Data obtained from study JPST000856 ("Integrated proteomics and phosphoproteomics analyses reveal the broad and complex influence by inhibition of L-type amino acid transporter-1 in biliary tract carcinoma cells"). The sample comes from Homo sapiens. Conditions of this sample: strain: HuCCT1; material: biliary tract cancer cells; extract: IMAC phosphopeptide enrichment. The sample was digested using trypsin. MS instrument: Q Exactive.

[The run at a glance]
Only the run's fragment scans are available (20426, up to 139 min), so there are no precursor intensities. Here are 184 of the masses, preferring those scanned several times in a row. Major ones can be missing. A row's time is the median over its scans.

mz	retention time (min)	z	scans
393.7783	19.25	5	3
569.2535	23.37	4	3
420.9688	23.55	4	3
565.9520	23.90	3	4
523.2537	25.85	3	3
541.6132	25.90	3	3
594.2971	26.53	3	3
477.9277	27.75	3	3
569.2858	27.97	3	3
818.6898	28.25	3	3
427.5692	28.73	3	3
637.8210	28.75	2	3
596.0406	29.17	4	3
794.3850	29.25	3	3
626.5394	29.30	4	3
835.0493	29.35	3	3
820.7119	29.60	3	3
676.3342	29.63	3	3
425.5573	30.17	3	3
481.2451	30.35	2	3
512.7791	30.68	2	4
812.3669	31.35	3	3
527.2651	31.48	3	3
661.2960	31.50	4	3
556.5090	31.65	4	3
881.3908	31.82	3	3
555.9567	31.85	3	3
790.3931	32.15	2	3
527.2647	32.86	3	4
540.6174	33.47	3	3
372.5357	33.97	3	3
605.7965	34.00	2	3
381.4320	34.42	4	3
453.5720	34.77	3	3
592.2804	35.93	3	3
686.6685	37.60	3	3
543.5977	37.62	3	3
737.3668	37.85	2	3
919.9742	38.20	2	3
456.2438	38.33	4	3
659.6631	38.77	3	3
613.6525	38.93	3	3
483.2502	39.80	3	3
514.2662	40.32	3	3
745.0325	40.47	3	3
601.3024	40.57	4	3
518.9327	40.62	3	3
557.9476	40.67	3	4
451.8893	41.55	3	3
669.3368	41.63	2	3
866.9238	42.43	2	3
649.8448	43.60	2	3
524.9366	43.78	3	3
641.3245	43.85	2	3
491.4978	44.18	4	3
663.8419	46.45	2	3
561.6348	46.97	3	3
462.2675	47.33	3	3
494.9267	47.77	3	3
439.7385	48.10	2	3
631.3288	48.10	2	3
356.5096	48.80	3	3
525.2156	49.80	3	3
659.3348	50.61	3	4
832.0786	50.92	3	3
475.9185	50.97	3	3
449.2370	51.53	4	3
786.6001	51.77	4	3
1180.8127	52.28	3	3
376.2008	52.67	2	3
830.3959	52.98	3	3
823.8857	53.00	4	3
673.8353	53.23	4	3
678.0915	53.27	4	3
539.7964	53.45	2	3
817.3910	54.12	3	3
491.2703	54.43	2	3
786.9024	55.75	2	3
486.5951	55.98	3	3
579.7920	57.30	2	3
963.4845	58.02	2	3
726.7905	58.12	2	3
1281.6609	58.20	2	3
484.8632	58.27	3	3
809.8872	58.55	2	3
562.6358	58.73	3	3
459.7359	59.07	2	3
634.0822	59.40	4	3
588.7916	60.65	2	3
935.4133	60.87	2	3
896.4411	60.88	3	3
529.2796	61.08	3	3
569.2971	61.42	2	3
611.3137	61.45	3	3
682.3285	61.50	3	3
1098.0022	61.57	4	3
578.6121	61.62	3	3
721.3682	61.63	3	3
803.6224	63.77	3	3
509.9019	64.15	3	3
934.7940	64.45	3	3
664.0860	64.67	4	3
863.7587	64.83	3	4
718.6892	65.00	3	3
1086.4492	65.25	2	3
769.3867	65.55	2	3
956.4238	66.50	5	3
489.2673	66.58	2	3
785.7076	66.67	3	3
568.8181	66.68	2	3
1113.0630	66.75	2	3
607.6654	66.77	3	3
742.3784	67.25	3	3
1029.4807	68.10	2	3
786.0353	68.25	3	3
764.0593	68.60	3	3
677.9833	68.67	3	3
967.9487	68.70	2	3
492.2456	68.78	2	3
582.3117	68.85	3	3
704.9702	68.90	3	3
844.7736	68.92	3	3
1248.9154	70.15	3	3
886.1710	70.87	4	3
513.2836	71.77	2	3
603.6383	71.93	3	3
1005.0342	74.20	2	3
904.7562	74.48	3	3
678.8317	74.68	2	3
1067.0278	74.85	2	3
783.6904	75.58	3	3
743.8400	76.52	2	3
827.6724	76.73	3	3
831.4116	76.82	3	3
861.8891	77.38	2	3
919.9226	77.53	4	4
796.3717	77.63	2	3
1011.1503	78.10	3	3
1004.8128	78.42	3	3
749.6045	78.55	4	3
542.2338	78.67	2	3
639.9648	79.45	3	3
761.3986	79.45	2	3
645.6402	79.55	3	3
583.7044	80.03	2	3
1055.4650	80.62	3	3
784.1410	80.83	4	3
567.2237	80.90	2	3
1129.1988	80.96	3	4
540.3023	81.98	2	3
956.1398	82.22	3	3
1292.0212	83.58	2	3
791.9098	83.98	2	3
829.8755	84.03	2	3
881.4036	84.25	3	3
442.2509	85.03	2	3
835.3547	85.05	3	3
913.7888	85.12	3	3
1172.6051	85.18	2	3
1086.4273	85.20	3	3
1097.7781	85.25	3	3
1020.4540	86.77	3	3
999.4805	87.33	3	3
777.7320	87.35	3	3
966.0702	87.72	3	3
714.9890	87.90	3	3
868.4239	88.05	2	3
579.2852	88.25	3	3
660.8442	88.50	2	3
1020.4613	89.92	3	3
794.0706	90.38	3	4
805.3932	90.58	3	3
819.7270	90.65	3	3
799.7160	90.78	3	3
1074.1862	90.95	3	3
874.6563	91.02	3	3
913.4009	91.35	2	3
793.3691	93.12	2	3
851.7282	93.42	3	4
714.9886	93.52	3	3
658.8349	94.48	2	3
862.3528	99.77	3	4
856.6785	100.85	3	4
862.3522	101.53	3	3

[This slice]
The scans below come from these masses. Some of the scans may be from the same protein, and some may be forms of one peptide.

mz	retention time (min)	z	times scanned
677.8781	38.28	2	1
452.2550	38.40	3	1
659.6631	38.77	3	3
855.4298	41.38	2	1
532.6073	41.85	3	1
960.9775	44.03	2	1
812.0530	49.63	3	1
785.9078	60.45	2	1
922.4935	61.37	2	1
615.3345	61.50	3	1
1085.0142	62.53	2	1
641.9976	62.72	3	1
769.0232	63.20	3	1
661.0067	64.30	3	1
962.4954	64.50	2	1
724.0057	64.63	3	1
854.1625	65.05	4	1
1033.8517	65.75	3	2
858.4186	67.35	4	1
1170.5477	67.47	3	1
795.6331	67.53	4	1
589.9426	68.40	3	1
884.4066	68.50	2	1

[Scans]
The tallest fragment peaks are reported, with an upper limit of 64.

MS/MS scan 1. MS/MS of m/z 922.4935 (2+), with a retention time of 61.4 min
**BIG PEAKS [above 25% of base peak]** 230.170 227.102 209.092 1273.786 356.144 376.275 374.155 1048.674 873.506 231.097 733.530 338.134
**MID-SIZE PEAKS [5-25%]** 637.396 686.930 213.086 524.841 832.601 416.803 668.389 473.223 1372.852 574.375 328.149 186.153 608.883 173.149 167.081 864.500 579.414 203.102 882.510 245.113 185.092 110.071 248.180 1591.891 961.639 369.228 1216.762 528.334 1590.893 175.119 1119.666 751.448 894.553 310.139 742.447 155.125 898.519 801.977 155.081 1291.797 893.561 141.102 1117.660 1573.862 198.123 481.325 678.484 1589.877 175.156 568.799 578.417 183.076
Fragment assignments:
* 230.170 = cleaved tag
* 227.102 = b2-H2O
* 1273.786 = y8-H3PO4
* 356.144 = b3-H2O
* 376.275 = y1
* 374.155 = b3
* 1048.674 = y5
* 873.506 = precursor-H3PO4++
* 231.097 = internal TE
* 733.530 = y2
* 637.396 = y8-H3PO4++
* 686.930 = y9-H3PO4++
* 213.086 = internal TE-H2O
* 832.601 = y3
* 473.223 = b4
* 1372.852 = y9-H3PO4
* 574.375 = y6++
* 608.883 = y7-H3PO4++
* 203.102 = internal TE-CO
* 245.113 = b2
* 961.639 = y4
* 1216.762 = y7-H3PO4
* 751.448 = y10-H3PO4++
* 801.977 = y11-H3PO4++
Leading candidate: (ac)-TTEVGS(ph)VSEVK(tmt)K(tmt), firm
Source protein: Band 4.1-like protein 2 (EPB41L2, O43491)

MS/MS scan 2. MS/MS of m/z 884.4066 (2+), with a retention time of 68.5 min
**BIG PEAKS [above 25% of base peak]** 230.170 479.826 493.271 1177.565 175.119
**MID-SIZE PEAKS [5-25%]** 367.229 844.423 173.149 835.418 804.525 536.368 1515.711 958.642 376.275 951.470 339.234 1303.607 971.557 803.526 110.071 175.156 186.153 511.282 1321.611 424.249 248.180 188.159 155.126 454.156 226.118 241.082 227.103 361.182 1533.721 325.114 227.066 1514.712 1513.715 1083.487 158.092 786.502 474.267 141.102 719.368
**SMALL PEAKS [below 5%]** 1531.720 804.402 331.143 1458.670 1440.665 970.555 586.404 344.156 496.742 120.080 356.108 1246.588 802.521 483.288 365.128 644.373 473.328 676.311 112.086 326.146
Fragment assignments:
* 230.170 = cleaved tag
* 493.271 = b3-H3PO4
* 1177.565 = y10
* 175.119 = y1
* 367.229 = b1
* 835.418 = precursor-H3PO4++
* 951.470 = y8
* 339.234 = a1
* 1303.607 = y12-H3PO4
* 110.071 = Imm-H
* 424.249 = b2
* 361.182 = y3
* 1083.487 = b8-H3PO4
* 158.092 = y1-NH3
* 474.267 = y4
* 719.368 = b5-H3PO4
* 804.402 = y7
* 331.143 = internal C(cam)GI
* 344.156 = y3-NH3
* 120.080 = Imm-F
* 1246.588 = y11-H3PO4
* 365.128 = internal FC(cam)G
* 644.373 = y6
* 112.086 = Imm-R-NH3
Leading candidate: (tmt)-HGS(ph)PEFC(cam)GILGER, firm
Source protein: SH2 domain-containing adapter protein B (SHB, Q15464)

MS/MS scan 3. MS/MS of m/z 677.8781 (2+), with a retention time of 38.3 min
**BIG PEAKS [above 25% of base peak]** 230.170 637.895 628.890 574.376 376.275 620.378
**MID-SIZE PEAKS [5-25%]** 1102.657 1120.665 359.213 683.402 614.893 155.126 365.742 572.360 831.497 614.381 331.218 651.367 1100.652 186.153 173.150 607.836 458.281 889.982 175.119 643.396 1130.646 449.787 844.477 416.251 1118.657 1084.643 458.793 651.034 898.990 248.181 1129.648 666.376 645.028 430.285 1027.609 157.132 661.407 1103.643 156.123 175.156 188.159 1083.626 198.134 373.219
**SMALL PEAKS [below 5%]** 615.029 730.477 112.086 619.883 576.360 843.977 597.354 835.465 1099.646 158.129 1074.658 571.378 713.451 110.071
Fragment assignments:
* 230.170 = cleaved tag
* 628.890 = precursor-H3PO4++
* 574.376 = y3
* 376.275 = y1
* 359.213 = b1
* 683.402 = b4-H3PO4
* 614.381 = b3
* 331.218 = a1
* 458.281 = b2
* 643.396 = y4-H3PO4
* 449.787 = y6-H3PO4++
* 430.285 = a2
* 112.086 = Imm-R-NH3
* 597.354 = b3-NH3
Leading candidate: (tmt)-EVRS(ph)PTK(tmt), good
Source protein: Band 4.1-like protein 2 (EPB41L2, O43491)

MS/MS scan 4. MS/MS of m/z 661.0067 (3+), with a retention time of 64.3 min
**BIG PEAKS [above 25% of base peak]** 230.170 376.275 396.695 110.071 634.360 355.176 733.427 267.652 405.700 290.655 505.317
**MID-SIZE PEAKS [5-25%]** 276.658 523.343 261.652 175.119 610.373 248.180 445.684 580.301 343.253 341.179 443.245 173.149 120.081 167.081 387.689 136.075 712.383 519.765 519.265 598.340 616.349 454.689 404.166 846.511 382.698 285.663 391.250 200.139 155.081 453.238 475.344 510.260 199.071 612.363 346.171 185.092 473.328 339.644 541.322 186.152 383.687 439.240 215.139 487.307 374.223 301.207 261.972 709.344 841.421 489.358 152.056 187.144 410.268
Fragment assignments:
* 230.170 = cleaved tag
* 376.275 = y1
* 110.071 = Imm-H
* 634.360 = y3
* 355.176 = b5-H3PO4++
* 733.427 = y4
* 405.700 = b6-H3PO4++
* 290.655 = b4-H3PO4++
* 505.317 = y2
* 445.684 = b6-H2O++
* 580.301 = b4-H3PO4
* 443.245 = b3-H3PO4
* 712.383 = y10-NH3++
* 519.765 = b8-H3PO4++ isotope
* 519.265 = b8-H3PO4++
* 616.349 = y3-H2O
* 454.689 = b6++
* 404.166 = b5++
* 846.511 = y5
* 339.644 = b4++
* 215.139 = internal TL
* 487.307 = y2-H2O
* 374.223 = b2
* 709.344 = b5-H3PO4
* 187.144 = internal TL-CO
Leading candidate: (tmt)-GSS(ph)HETLNIVEEK(tmt), good
Source protein: Band 4.1-like protein 2 (EPB41L2, O43491)

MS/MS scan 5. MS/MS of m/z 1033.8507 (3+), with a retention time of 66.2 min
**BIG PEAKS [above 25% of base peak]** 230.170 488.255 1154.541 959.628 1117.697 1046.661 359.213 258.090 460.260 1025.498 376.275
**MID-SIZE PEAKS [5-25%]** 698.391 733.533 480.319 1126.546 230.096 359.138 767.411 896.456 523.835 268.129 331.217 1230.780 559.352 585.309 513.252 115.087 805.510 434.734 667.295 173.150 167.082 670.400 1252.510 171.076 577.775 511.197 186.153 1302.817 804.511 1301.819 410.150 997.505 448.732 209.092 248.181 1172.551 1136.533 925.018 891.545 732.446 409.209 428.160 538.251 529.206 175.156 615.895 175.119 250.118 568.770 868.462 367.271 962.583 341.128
Fragment assignments:
* 230.170 = cleaved tag
* 488.255 = b2
* 1154.541 = b8-H3PO4
* 959.628 = y4
* 1117.697 = y6
* 1046.661 = y5
* 359.213 = b1
* 258.090 = internal PC(cam)
* 460.260 = a2
* 1025.498 = b7-H3PO4
* 376.275 = y1
* 698.391 = b4
* 733.533 = y2
* 480.319 = y4++
* 230.096 = internal PC(cam)-CO
* 359.138 = internal PC(cam)T
* 767.411 = b5-H3PO4
* 896.456 = b6-H3PO4
* 523.835 = y5++
* 331.217 = a1
* 1230.780 = y7
* 559.352 = y6++
* 585.309 = b3
* 670.400 = a4
* 1252.510 = b8
* 1302.817 = y8 isotope
* 1301.819 = y8
* 615.895 = y7++
* 367.271 = y2++
* 341.128 = internal PC(cam)T-H2O
Leading candidate: (tmt)-EEPLS(ph)EEEPC(cam)TSTAIASPEK(tmt)K(tmt), firm
Source protein: Nucleolar protein 58 (NOP58, Q9Y2X3)

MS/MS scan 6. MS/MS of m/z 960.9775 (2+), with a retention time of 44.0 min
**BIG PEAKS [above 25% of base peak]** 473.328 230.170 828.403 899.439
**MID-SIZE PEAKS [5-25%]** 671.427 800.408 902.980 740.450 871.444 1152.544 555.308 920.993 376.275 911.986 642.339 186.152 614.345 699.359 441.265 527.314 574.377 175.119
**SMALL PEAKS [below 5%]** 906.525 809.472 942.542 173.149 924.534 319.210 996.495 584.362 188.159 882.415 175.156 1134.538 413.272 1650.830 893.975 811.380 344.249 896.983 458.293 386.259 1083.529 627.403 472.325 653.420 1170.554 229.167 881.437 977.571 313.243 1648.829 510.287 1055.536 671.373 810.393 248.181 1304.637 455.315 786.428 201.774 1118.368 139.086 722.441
Fragment assignments:
* 473.328 = y2
* 230.170 = cleaved tag
* 828.403 = b6
* 899.439 = b7
* 671.427 = y4
* 800.408 = a6
* 740.450 = y5-H3PO4
* 871.444 = a7
* 1152.544 = b10-H3PO4
* 555.308 = b3
* 376.275 = y1
* 911.986 = precursor-H3PO4++
* 642.339 = b4
* 614.345 = a4
* 699.359 = b5
* 441.265 = b2
* 527.314 = a3
* 574.377 = y3
* 924.534 = y7-H3PO4
* 996.495 = b8
* 882.415 = b7-NH3
* 413.272 = a2
* 811.380 = b6-NH3
* 1083.529 = b9
* 653.420 = y4-H2O
* 881.437 = b7-H2O
* 1055.536 = a9
* 810.393 = b6-H2O
* 455.315 = y2-H2O
Leading candidate: (tmt)-PNNSGEAPSS(ph)PTPK(tmt), firm
Source protein: DNA ligase 3 (LIG3, P49916)

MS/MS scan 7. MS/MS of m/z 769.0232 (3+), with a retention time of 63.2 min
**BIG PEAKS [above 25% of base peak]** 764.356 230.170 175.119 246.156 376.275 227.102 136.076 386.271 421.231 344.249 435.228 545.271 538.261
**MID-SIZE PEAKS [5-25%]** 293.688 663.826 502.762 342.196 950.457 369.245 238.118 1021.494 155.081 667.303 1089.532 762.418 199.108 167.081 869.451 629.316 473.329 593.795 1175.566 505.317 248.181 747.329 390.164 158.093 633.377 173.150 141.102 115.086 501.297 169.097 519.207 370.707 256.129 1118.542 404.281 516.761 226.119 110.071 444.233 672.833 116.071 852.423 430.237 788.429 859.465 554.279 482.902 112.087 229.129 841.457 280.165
Fragment assignments:
* 764.356 = y6
* 230.170 = cleaved tag
* 175.119 = y1
* 246.156 = y2
* 227.102 = internal PE
* 136.076 = Imm-Y
* 386.271 = b1
* 435.228 = b6-H3PO4++
* 545.271 = b8-H3PO4++
* 538.261 = y4
* 342.196 = b4-H3PO4++
* 950.457 = y8
* 238.118 = internal PAS-H2O
* 1021.494 = y9
* 155.081 = internal GP
* 667.303 = y5
* 1089.532 = b8-H3PO4
* 199.108 = internal PE-CO
* 869.451 = b6-H3PO4
* 629.316 = b10-H3PO4++
* 593.795 = b9-H3PO4++
* 1175.566 = y11
* 747.329 = y6-NH3
* 390.164 = internal PEY
* 158.093 = y1-NH3
* 141.102 = internal PA-CO
* 169.097 = internal PA
* 519.207 = internal PEYE
* 370.707 = b5-H3PO4++
* 256.129 = internal PAS
* 1118.542 = y10
* 516.761 = b7-H3PO4++
* 226.119 = internal GPA
* 672.833 = b11-H3PO4++
* 112.087 = Imm-R-NH3
* 229.129 = y2-NH3
Leading candidate: (tmt)-RPMS(ph)GEYGPASVPEYEAR, firm
Source protein: Soluble lamin-associated protein of 75 kDa (FAM169A, Q9Y6X4)

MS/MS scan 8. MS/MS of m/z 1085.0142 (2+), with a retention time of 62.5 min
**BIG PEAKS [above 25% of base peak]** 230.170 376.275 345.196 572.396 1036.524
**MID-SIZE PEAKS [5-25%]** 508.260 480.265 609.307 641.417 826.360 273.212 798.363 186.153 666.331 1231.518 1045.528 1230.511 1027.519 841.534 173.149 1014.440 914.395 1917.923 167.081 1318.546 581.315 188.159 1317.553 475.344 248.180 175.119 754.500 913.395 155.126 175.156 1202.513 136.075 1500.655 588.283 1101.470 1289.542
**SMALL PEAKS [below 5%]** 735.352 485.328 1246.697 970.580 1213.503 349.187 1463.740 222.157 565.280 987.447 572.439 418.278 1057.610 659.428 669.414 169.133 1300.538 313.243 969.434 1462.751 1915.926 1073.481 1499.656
Fragment assignments:
* 230.170 = cleaved tag
* 376.275 = y1
* 345.196 = b1
* 572.396 = y3
* 508.260 = b2
* 480.265 = a2
* 609.307 = b3
* 641.417 = y4-H3PO4
* 826.360 = b5
* 798.363 = a5
* 666.331 = b4
* 1231.518 = b9 isotope
* 1230.511 = b9
* 841.534 = y6-H3PO4
* 1014.440 = b7
* 1318.546 = b10 isotope
* 581.315 = a3
* 1317.553 = b10
* 475.344 = y2
* 754.500 = y5-H3PO4
* 913.395 = b6
* 1202.513 = a9
* 136.075 = Imm-Y
* 1500.655 = b12-H3PO4 isotope
* 1101.470 = b8
* 1289.542 = a10
* 970.580 = y7-H3PO4
* 1057.610 = y8-H3PO4
* 1462.751 = y12-H3PO4
* 1073.481 = a8
* 1499.656 = b12-H3PO4
Leading candidate: (tmt)-DYTGC(cam)STSESLS(ph)PVK(tmt), firm
Source protein: Myelin protein zero-like protein 1 (MPZL1, O95297)

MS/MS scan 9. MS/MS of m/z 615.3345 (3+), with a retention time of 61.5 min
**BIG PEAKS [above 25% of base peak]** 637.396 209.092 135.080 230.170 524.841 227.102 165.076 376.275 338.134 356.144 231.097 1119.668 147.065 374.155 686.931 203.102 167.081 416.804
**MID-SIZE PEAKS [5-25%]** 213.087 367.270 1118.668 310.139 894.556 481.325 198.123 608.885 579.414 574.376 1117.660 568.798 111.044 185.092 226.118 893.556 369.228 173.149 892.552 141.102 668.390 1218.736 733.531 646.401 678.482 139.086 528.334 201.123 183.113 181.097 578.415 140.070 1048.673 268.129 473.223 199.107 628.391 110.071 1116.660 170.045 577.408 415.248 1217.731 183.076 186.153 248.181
The same neutral mass as scan 1, in a different charge state and at about the same time. Recurring here: that scan's b3, b4, y1, y2, y5 and y6++.
Fragment assignments:
* 637.396 = y8-H3PO4++
* 230.170 = cleaved tag
* 524.841 = y5++
* 227.102 = b2-H2O
* 376.275 = y1
* 356.144 = b3-H2O
* 374.155 = b3
* 686.931 = y9-H3PO4++
* 416.804 = y3++
* 367.270 = y2++
* 481.325 = y4++
* 608.885 = y7-H3PO4++
* 574.376 = y6++
* 733.531 = y2
* 1048.673 = y5
* 473.223 = b4
Leading candidate: (ac)-TTEVGS(ph)VSEVK(tmt)K(tmt), firm
Source protein: Band 4.1-like protein 2 (EPB41L2, O43491)

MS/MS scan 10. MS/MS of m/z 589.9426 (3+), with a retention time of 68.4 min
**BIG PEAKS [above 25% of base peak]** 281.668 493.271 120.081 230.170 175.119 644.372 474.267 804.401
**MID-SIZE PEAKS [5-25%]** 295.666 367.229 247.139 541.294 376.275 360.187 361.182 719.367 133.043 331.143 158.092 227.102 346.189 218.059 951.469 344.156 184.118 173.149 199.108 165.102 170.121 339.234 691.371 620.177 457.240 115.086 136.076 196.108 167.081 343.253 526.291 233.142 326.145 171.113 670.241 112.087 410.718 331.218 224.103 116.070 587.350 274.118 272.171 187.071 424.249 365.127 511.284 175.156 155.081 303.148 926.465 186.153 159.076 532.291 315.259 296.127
Same neutral mass as scan 2, at another charge and at about the same time. Recurring here: scan 2's b1, b2, y1, y3, y4, y6, y7 and y8.
Fragment assignments:
* 493.271 = b3-H3PO4
* 120.081 = Imm-F
* 230.170 = cleaved tag
* 175.119 = y1
* 644.372 = y6
* 474.267 = y4
* 804.401 = y7
* 295.666 = b4-H3PO4++
* 367.229 = b1
* 247.139 = b3-H3PO4++
* 360.187 = b5-H3PO4++
* 361.182 = y3
* 719.367 = b5-H3PO4
* 133.043 = Imm-C(cam)
* 331.143 = internal C(cam)GI
* 158.092 = y1-NH3
* 227.102 = internal PE
* 218.059 = internal C(cam)G
* 951.469 = y8
* 344.156 = y3-NH3
* 184.118 = b1++
* 199.108 = internal PE-CO
* 339.234 = a1
* 457.240 = y4-NH3
* 171.113 = internal GI
* 112.087 = Imm-R-NH3
* 587.350 = y5
* 187.071 = internal GE
* 424.249 = b2
* 365.127 = internal FC(cam)G
* 159.076 = internal GE-CO
* 296.127 = b3++
Leading candidate: (tmt)-HGS(ph)PEFC(cam)GILGER, firm
Source protein: SH2 domain-containing adapter protein B (SHB, Q15464)

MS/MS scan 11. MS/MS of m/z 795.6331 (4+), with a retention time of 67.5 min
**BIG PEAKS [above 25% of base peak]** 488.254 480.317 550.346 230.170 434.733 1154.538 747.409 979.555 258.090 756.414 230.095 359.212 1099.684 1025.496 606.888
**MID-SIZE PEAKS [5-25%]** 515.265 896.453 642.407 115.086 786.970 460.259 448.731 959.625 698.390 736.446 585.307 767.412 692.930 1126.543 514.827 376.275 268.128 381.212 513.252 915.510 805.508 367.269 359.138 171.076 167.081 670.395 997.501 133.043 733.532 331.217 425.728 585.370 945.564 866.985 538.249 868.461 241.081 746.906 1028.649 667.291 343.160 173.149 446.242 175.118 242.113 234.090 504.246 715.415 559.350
Compared with scan 5, this peptide measures about 79.97 Da heavier. Shared peaks include that scan's b2, b3, b4, y1, y2, y2++, y4 and y4++.
Fragment assignments:
* 488.254 = b2
* 480.317 = y4++
* 550.346 = y6-H3PO4++
* 230.170 = cleaved tag
* 1154.538 = b8-H3PO4
* 258.090 = internal PC(cam)
* 230.095 = internal PC(cam)-CO
* 359.212 = b1
* 1099.684 = y6-H3PO4
* 1025.496 = b7-H3PO4
* 606.888 = y7-H3PO4++
* 896.453 = b6-H3PO4
* 642.407 = y8-H3PO4++
* 786.970 = y11-H3PO4++
* 460.259 = a2
* 959.625 = y4
* 698.390 = b4
* 736.446 = y10-H3PO4++
* 585.307 = b3
* 767.412 = b5-H3PO4
* 692.930 = y9-H3PO4++
* 514.827 = y5-H3PO4++
* 376.275 = y1
* 915.510 = y13-H3PO4++
* 367.269 = y2++
* 359.138 = internal PC(cam)T
* 670.395 = a4
* 133.043 = Imm-C(cam)
* 733.532 = y2
* 331.217 = a1
* 866.985 = y12-H3PO4++
* 1028.649 = y5-H3PO4
Leading candidate: (tmt)-EEPLS(ph)EEEPC(cam)TSTAIAS(ph)PEK(tmt)K(tmt), firm
Source protein: Nucleolar protein 58 (NOP58, Q9Y2X3)

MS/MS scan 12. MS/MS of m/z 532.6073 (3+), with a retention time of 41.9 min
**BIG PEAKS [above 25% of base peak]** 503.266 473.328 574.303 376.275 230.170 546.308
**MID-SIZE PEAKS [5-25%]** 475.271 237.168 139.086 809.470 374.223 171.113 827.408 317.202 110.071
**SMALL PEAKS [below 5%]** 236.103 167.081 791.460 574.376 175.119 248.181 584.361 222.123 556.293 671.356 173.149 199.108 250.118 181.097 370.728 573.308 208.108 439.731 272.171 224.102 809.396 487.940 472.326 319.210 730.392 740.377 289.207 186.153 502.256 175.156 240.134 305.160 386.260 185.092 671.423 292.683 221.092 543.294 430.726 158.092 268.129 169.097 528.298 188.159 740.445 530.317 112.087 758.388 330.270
Compared with scan 6, this peptide measures about 325.14 Da lighter. Shared peaks include scan 6's y1, y2, y3 and y4. Moved by the same mass: scan 6's b4 to 317.202 (b1 here), b5 to 374.223 (b2 here), b6 to 503.266 (b3 here), b7 to 574.303 (b4 here), b8 to 671.356 (b5 here).
Fragment assignments:
* 503.266 = b3
* 473.328 = y2
* 574.303 = b4
* 376.275 = y1
* 230.170 = cleaved tag
* 546.308 = a4
* 475.271 = a3
* 237.168 = y2++
* 374.223 = b2
* 171.113 = internal PT-CO
* 827.408 = b7-H3PO4
* 317.202 = b1
* 167.081 = internal PS-H2O
* 574.376 = y3
* 556.293 = b4-H2O
* 671.356 = b5
* 199.108 = internal PT
* 181.097 = internal PT-H2O
* 370.728 = y5-H3PO4++
* 730.392 = a6
* 740.377 = b6-H2O
* 289.207 = a1
* 185.092 = internal PS
* 671.423 = y4
* 169.097 = internal AP
* 740.445 = y5-H3PO4
* 758.388 = b6
Leading candidate: (tmt)-SGEAPSS(ph)PTPK(tmt), firm
Source protein: DNA ligase 3 (LIG3, P49916)

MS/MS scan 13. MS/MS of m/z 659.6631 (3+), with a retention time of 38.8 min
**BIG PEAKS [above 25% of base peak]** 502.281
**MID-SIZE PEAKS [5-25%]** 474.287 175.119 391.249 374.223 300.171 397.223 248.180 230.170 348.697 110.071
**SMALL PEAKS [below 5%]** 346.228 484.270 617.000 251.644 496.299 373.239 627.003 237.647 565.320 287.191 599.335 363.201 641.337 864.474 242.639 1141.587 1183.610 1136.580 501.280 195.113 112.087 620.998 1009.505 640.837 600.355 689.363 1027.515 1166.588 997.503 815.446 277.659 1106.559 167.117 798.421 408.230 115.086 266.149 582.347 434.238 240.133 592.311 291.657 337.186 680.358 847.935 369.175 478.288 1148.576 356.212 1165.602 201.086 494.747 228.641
Fragment assignments:
* 502.281 = b3
* 474.287 = a3
* 175.119 = y1
* 374.223 = b2
* 230.170 = cleaved tag
* 346.228 = a2
* 484.270 = b3-H2O
* 627.003 = precursor-H3PO4+++
* 287.191 = b1
* 599.335 = b4
* 363.201 = internal PPPA
* 641.337 = y12-H3PO4++ isotope
* 864.474 = b7
* 1183.610 = y11-H3PO4
* 195.113 = internal PP
* 112.087 = Imm-R-NH3
* 640.837 = y12-H3PO4++
* 600.355 = y5-H3PO4
* 689.363 = y13-H3PO4++
* 815.446 = y7-H3PO4
* 167.117 = internal PP-CO
* 408.230 = y7-H3PO4++
* 266.149 = internal PPA
* 434.238 = internal PPPAA
* 240.133 = internal PAA
* 592.311 = y11-H3PO4++
* 337.186 = internal PPAA
* 369.175 = internal PAAE
* 356.212 = b2-H2O
* 201.086 = internal AE
Leading candidate: (tmt)-GSQPPPAAESQSS(ph)LRR, tentative / (tmt)-GSQPPPAAESQS(ph)SLRR, tentative / (tmt)-GSQPPPAAES(ph)QSSLRR, speculative
Source protein: Band 4.1-like protein 2 (EPB41L2, O43491)

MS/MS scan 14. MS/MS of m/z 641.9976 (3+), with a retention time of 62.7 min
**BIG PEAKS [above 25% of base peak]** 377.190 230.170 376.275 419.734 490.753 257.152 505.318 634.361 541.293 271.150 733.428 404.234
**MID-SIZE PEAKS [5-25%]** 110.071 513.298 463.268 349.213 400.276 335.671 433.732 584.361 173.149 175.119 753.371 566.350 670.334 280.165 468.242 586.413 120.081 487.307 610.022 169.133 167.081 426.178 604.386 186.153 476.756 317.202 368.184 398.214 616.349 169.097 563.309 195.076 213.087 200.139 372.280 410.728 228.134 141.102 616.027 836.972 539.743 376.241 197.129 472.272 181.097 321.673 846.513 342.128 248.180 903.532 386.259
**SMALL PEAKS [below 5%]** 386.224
Compared with scan 4, the neutral mass is about 57.03 Da lighter. The peaks in common include that scan's y1, y2, y3, y4 and y5. Moved by the same mass, divided by the ion's charge: that scan's b2 to 317.202 (b1 here), b6++ to 426.178 (b5++ here).
Fragment assignments:
* 377.190 = b5-H3PO4++
* 230.170 = cleaved tag
* 376.275 = y1
* 490.753 = b7-H3PO4++
* 505.318 = y2
* 634.361 = y3
* 541.293 = b3
* 271.150 = b3++
* 733.428 = y4
* 404.234 = b2
* 110.071 = Imm-H
* 513.298 = a3
* 335.671 = b4++
* 433.732 = b6-H3PO4++
* 753.371 = b5-H3PO4
* 670.334 = b4
* 487.307 = y2-H2O
* 426.178 = b5++
* 317.202 = b1
* 616.349 = y3-H2O
* 200.139 = internal LN-CO
* 228.134 = internal LN
* 539.743 = b7++
* 376.241 = a2
* 472.272 = y6-NH3++
* 846.513 = y5
* 386.224 = b2-H2O
Leading candidate: (tmt)-SSHET(ph)LNIVEEK(tmt), firm
Source protein: Band 4.1-like protein 2 (EPB41L2, O43491)

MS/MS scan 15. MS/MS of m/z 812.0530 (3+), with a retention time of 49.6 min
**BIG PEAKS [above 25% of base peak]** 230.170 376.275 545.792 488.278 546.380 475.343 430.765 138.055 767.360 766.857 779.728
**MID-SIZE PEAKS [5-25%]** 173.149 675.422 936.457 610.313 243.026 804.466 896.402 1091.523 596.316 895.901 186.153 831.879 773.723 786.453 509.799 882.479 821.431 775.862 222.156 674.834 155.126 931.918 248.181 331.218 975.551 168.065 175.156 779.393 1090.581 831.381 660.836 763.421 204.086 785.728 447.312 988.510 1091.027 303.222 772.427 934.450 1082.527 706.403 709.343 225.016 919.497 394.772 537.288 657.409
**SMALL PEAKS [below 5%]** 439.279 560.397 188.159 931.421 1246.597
Fragment assignments:
* 230.170 = cleaved tag
* 376.275 = y1
* 545.792 = b6++
* 488.278 = b5++
* 546.380 = y3
* 475.343 = y2
* 430.765 = b4++
* 767.360 = b10-H3PO4++ isotope
* 766.857 = b10-H3PO4++
* 675.422 = y4
* 610.313 = b7++
* 804.466 = y5
* 896.402 = b12-H3PO4++ isotope
* 895.901 = b12-H3PO4++
* 831.879 = b11-H3PO4++ isotope
* 786.453 = y5-H2O
* 674.834 = b8++
* 931.918 = b13-H3PO4++ isotope
* 331.218 = b1
* 975.551 = b5
* 779.393 = precursor-H3PO4+++
* 1090.581 = b6
* 831.381 = b11-H3PO4++
* 988.510 = y7-H3PO4
* 303.222 = a1
* 709.343 = b9-H3PO4++
* 919.497 = y6
* 657.409 = y4-H2O
* 931.421 = b13-H3PO4++
* 1246.597 = y9-H3PO4
Leading candidate: (tmt)-TK(tmt)GDDDEES(ph)DEEAVK(tmt), firm
Source protein: U4/U6 small nuclear ribonucleoprotein Prp3 (PRPF3, O43395)

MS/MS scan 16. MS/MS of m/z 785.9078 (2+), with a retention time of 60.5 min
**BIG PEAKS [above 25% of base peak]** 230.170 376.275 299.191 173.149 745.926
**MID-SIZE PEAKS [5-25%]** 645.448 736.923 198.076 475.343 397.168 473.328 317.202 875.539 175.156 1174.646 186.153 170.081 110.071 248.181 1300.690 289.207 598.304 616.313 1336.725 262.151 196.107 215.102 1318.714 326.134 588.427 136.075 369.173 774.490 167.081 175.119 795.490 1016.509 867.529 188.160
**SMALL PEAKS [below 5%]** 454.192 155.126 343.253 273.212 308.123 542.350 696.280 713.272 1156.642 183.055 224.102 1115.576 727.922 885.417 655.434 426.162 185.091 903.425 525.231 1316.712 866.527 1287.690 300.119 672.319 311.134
Fragment assignments:
* 230.170 = cleaved tag
* 376.275 = y1
* 645.448 = y4
* 736.923 = precursor-H3PO4++
* 475.343 = y2
* 397.168 = b1
* 875.539 = y6
* 1174.646 = y9
* 598.304 = b4-H3PO4
* 588.427 = y3
* 369.173 = a1
* 774.490 = y5
* 696.280 = b4
* 1156.642 = y9-H2O
* 885.417 = b7-H3PO4
* 300.119 = internal PSD
Leading candidate: (tmt)-S(ph)PSDTEGLVK(tmt), firm
Source protein: Myelin protein zero-like protein 1 (MPZL1, O95297)

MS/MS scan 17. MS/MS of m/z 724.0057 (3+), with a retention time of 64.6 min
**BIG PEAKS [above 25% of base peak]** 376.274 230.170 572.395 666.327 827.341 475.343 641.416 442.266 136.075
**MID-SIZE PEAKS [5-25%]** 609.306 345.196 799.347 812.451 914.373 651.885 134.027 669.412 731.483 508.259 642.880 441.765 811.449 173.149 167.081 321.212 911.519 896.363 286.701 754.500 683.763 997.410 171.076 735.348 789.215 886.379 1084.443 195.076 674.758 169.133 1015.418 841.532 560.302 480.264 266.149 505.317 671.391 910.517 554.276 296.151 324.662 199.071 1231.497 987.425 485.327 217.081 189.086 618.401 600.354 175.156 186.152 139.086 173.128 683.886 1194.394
Fragment assignments:
* 376.274 = y1
* 230.170 = cleaved tag
* 572.395 = y3
* 666.327 = b4
* 475.343 = y2
* 641.416 = y4-H3PO4
* 136.075 = Imm-Y
* 609.306 = b3
* 345.196 = b1
* 508.259 = b2
* 321.212 = y4-H3PO4++
* 286.701 = y3++
* 754.500 = y5-H3PO4
* 841.532 = y6-H3PO4
* 480.264 = a2
Leading candidate: (tmt)-DYTGC(cam)STSESLS(ph)PVK(tmt) at M+1, good
Source protein: Myelin protein zero-like protein 1 (MPZL1, O95297)

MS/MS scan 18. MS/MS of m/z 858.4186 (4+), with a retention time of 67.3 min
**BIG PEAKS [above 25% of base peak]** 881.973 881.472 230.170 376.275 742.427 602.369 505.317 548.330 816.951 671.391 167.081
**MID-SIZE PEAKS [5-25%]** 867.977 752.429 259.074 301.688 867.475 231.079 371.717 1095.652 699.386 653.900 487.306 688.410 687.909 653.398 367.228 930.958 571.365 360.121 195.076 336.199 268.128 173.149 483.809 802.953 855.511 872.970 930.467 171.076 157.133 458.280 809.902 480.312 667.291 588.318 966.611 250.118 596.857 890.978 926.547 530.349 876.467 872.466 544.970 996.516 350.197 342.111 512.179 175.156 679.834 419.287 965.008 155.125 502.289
Fragment assignments:
* 881.973 = b11-H3PO4++ isotope
* 881.472 = b11-H3PO4++
* 230.170 = cleaved tag
* 376.275 = y1
* 742.427 = y5-H3PO4
* 602.369 = y3
* 505.317 = y2
* 548.330 = b5++
* 816.951 = b10-H3PO4++
* 671.391 = y4-H3PO4
* 752.429 = b9-H3PO4++
* 301.688 = y3++
* 371.717 = y5-H3PO4++
* 1095.652 = b5
* 653.900 = b7++ isotope
* 487.306 = y2-H2O
* 688.410 = b8-H3PO4++ isotope
* 687.909 = b8-H3PO4++
* 653.398 = b7++
* 367.228 = b1
* 336.199 = y4-H3PO4++
* 483.809 = b4++
* 855.511 = y6-H3PO4
* 930.467 = b11++
* 480.312 = b2
* 966.611 = b4
* 596.857 = b6++
* 926.547 = y7-H3PO4
* 419.287 = b3++
Leading candidate: (tmt)-HIK(tmt)EEPLS(ph)EEEPC(cam)TSTAIAS(ph)PEK(tmt) at M+1, firm
Source protein: Nucleolar protein 58 (NOP58, Q9Y2X3)

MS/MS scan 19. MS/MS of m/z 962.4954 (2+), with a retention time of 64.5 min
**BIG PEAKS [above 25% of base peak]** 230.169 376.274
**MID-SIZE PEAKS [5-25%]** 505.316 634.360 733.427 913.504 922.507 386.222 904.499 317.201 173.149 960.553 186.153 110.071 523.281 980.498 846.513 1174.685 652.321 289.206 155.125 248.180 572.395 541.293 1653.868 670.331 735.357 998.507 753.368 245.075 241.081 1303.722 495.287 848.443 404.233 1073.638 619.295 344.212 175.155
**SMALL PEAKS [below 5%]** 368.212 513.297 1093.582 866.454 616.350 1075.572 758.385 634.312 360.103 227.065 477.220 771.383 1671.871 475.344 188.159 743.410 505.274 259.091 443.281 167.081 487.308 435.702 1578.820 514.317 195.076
The same neutral mass as scan 14, in a different charge state, but 2 min later. Recurring here: that scan's b2, b3, b4, y1, y2, y3, y4 and y5.
Fragment assignments:
* 230.169 = cleaved tag
* 376.274 = y1
* 505.316 = y2
* 634.360 = y3
* 733.427 = y4
* 913.504 = precursor-H3PO4++
* 386.222 = b2-H2O
* 317.201 = b1
* 960.553 = y6
* 110.071 = Imm-H
* 523.281 = b3-H2O
* 980.498 = b7-H3PO4
* 846.513 = y5
* 652.321 = b4-H2O
* 289.206 = a1
* 541.293 = b3
* 670.331 = b4
* 753.368 = b5-H3PO4
* 241.081 = internal EE-H2O
* 404.233 = b2
* 1073.638 = y7
* 513.297 = a3
* 1093.582 = b8-H3PO4
* 866.454 = b6-H3PO4
* 616.350 = y3-H2O
* 259.091 = internal EE
* 487.308 = y2-H2O
Leading candidate: (tmt)-SSHET(ph)LNIVEEK(tmt), tentative / (tmt)-SS(ph)HETLNIVEEK(tmt), tentative
Source protein: Band 4.1-like protein 2 (EPB41L2, O43491)

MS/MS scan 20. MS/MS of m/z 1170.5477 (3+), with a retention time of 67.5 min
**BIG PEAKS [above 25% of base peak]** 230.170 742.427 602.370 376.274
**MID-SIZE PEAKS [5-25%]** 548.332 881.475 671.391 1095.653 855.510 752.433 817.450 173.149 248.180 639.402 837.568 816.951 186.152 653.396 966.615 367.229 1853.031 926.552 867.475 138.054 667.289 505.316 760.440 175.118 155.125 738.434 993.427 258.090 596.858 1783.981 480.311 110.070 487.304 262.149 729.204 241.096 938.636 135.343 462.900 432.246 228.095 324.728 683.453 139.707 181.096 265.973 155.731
Fragment assignments:
* 230.170 = cleaved tag
* 742.427 = y5-H3PO4
* 602.370 = y3
* 376.274 = y1
* 548.332 = b5++
* 881.475 = b11-H3PO4++
* 671.391 = y4-H3PO4
* 1095.653 = b5
* 855.510 = y6-H3PO4
* 752.433 = b9-H3PO4++
* 817.450 = b10-H3PO4++ isotope
* 837.568 = b3
* 816.951 = b10-H3PO4++
* 653.396 = b7++
* 966.615 = b4
* 367.229 = b1
* 926.552 = y7-H3PO4
* 505.316 = y2
* 258.090 = internal PC(cam)
* 596.858 = b6++
* 480.311 = b2
* 110.070 = Imm-H
* 487.304 = y2-H2O
Leading candidate: (tmt)-HIK(tmt)EEPLS(ph)EEEPC(cam)TS(ph)TAIAS(ph)PEK(tmt), tentative / (tmt)-HIK(tmt)EEPLS(ph)EEEPC(cam)T(ph)STAIAS(ph)PEK(tmt), speculative / (tmt)-HIK(tmt)EEPLS(ph)EEEPC(cam)TST(ph)AIAS(ph)PEK(tmt), speculative
Source protein: Nucleolar protein 58 (NOP58, Q9Y2X3)

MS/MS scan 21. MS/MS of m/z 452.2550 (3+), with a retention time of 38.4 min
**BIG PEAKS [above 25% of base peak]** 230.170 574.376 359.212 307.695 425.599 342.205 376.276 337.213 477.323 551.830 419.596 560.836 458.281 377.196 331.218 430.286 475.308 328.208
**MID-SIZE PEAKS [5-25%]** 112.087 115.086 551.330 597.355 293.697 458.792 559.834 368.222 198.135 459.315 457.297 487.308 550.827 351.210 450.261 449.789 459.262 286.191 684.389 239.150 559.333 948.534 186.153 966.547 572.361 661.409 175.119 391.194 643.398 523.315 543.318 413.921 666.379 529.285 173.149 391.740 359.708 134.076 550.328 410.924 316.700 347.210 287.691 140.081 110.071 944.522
The same neutral mass as scan 3, at another charge and at about the same time. Recurring here: scan 3's b1, b2, y1 and y3.
Fragment assignments:
* 230.170 = cleaved tag
* 574.376 = y3
* 359.212 = b1
* 307.695 = b3++
* 342.205 = b4-H3PO4++
* 376.276 = y1
* 477.323 = y2
* 419.596 = precursor-H3PO4+++
* 458.281 = b2
* 331.218 = a1
* 430.286 = a2
* 112.087 = Imm-R-NH3
* 597.355 = b3-NH3
* 459.315 = y2-H2O
* 449.789 = y6-H3PO4++
* 391.194 = b4++
* 643.398 = y4-H3PO4
* 287.691 = y3++
Leading candidate: (tmt)-EVRS(ph)PTK(tmt), firm
Source protein: Band 4.1-like protein 2 (EPB41L2, O43491)

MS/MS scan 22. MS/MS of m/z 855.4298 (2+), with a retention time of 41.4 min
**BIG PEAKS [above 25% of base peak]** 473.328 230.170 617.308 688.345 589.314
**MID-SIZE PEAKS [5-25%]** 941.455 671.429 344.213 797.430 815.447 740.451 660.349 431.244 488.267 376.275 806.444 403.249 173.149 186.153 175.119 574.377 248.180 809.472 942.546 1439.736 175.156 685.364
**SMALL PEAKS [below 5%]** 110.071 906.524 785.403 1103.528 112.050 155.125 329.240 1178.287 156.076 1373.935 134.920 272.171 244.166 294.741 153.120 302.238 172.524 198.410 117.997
Relative to scan 12, this peptide measures about 114.04 Da heavier. The peaks in common include that scan's y1, y2, y3 and y4. Moved by the same mass: that scan's b1 to 431.244 (b2 here), b2 to 488.267 (b3 here), b3 to 617.308 (b4 here), b4 to 688.345 (b5 here), b5 to 785.403 (b6 here).
Fragment assignments:
* 473.328 = y2
* 230.170 = cleaved tag
* 617.308 = b4
* 688.345 = b5
* 589.314 = a4
* 941.455 = b8-H3PO4
* 671.429 = y4
* 344.213 = b1
* 740.451 = y5-H3PO4
* 660.349 = a5
* 431.244 = b2
* 488.267 = b3
* 376.275 = y1
* 806.444 = precursor-H3PO4++
* 403.249 = a2
* 574.377 = y3
* 785.403 = b6
Leading candidate: (tmt)-NSGEAPSS(ph)PTPK(tmt), good
Source protein: DNA ligase 3 (LIG3, P49916)

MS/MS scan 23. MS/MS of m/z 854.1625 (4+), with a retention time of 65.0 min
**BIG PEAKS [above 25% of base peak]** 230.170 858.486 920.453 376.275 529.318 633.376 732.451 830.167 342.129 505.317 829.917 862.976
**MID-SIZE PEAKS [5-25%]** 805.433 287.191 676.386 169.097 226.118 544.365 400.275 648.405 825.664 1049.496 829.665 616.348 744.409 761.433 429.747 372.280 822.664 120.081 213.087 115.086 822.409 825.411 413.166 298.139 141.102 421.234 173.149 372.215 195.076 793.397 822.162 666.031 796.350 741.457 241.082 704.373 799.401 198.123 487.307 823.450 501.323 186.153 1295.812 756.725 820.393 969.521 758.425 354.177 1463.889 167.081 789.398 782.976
Fragment assignments:
* 230.170 = cleaved tag
* 858.486 = y5
* 920.453 = b6
* 376.275 = y1
* 529.318 = b3
* 633.376 = y3
* 830.167 = precursor-H3PO4++++ 2nd isotope
* 505.317 = y2
* 829.917 = precursor-H3PO4++++ isotope
* 862.976 = y13++
* 805.433 = b5
* 287.191 = b1
* 676.386 = b4
* 169.097 = internal PA
* 226.118 = internal QP
* 400.275 = b2
* 1049.496 = b7
* 829.665 = precursor-H3PO4++++
* 616.348 = y3-NH3
* 744.409 = y4-NH3
* 761.433 = y4
* 429.747 = y5++
* 372.280 = a2
* 120.081 = Imm-F
* 141.102 = internal PA-CO
* 421.234 = y5-NH3++
* 372.215 = y4-H2O++
* 666.031 = y15+++
* 796.350 = b12-H3PO4++
* 704.373 = y16+++
* 198.123 = internal QP-CO
* 487.307 = y2-H2O
* 501.323 = a3
* 969.521 = y6-NH3
* 354.177 = internal QPQ
Leading candidate: (tmt)-GIEFEDESS(ph)DRDARPALETQPQQEK(tmt), tentative / (tmt)-GIEFEDES(ph)SDRDARPALETQPQQEK(tmt), tentative
Source protein: Soluble lamin-associated protein of 75 kDa (FAM169A, Q9Y6X4)

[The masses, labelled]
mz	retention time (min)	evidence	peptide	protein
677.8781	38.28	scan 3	(tmt)-EVRS(ph)PTK(tmt)	EPB41L2
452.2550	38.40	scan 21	(tmt)-EVRS(ph)PTK(tmt)	EPB41L2
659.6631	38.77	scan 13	(tmt)-GSQPPPAAESQSS(ph)LRR (site uncertain)	EPB41L2
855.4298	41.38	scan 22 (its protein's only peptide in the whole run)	(tmt)-NSGEAPSS(ph)PTPK(tmt)	LIG3 (rests on one peptide)
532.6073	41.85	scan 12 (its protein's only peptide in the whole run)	(tmt)-SGEAPSS(ph)PTPK(tmt)	LIG3 (rests on one peptide)
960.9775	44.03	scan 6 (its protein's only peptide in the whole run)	(tmt)-PNNSGEAPSS(ph)PTPK(tmt)	LIG3 (rests on one peptide)
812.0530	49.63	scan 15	(tmt)-TK(tmt)GDDDEES(ph)DEEAVK(tmt)	PRPF3
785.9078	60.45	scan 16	(tmt)-S(ph)PSDTEGLVK(tmt)	MPZL1
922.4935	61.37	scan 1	(ac)-TTEVGS(ph)VSEVK(tmt)K(tmt)	EPB41L2
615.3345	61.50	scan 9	(ac)-TTEVGS(ph)VSEVK(tmt)K(tmt)	EPB41L2
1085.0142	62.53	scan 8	(tmt)-DYTGC(cam)STSESLS(ph)PVK(tmt)	MPZL1
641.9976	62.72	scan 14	(tmt)-SSHET(ph)LNIVEEK(tmt)	EPB41L2
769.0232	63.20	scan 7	(tmt)-RPMS(ph)GEYGPASVPEYEAR	FAM169A
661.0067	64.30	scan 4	(tmt)-GSS(ph)HETLNIVEEK(tmt)	EPB41L2
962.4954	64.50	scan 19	(tmt)-SSHET(ph)LNIVEEK(tmt) (site uncertain)	EPB41L2
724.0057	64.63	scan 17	(tmt)-DYTGC(cam)STSESLS(ph)PVK(tmt) at M+1	MPZL1
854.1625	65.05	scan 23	(tmt)-GIEFEDESS(ph)DRDARPALETQPQQEK(tmt) (site uncertain)	FAM169A
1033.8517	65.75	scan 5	(tmt)-EEPLS(ph)EEEPC(cam)TSTAIASPEK(tmt)K(tmt)	NOP58
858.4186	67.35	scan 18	(tmt)-HIK(tmt)EEPLS(ph)EEEPC(cam)TSTAIAS(ph)PEK(tmt) at M+1	NOP58
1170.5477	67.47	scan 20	(tmt)-HIK(tmt)EEPLS(ph)EEEPC(cam)TS(ph)TAIAS(ph)PEK(tmt) (site uncertain)	NOP58
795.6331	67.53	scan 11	(tmt)-EEPLS(ph)EEEPC(cam)TSTAIAS(ph)PEK(tmt)K(tmt)	NOP58
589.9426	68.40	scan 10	(tmt)-HGS(ph)PEFC(cam)GILGER	SHB
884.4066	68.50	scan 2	(tmt)-HGS(ph)PEFC(cam)GILGER	SHB

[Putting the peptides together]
- Scans 1, 3, 4, 9, 13, 14, 19 and 21: 5 peptides of Band 4.1-like protein 2 (EPB41L2, O43491). These scans cover residues 2-13, 46-61, 595-601 and 681-693 of its 1005 residues.
- Scans 5, 11, 18 and 20: 2 peptides of Nucleolar protein 58 (NOP58, Q9Y2X3). These scans cover residues 495-518 of its 529 residues.
- Scans 6, 12 and 22: 3 peptides of DNA ligase 3 (LIG3, P49916). These scans cover residues 233-246 of its 1009 residues.
- Scans 7 and 23: 2 peptides of Soluble lamin-associated protein of 75 kDa (FAM169A, Q9Y6X4). These scans cover residues 275-292 and 391-415 of its 670 residues.
- Scans 8, 16 and 17: 2 peptides of Myelin protein zero-like protein 1 (MPZL1, O95297). These scans cover residues 199-213 and 219-228 of its 269 residues.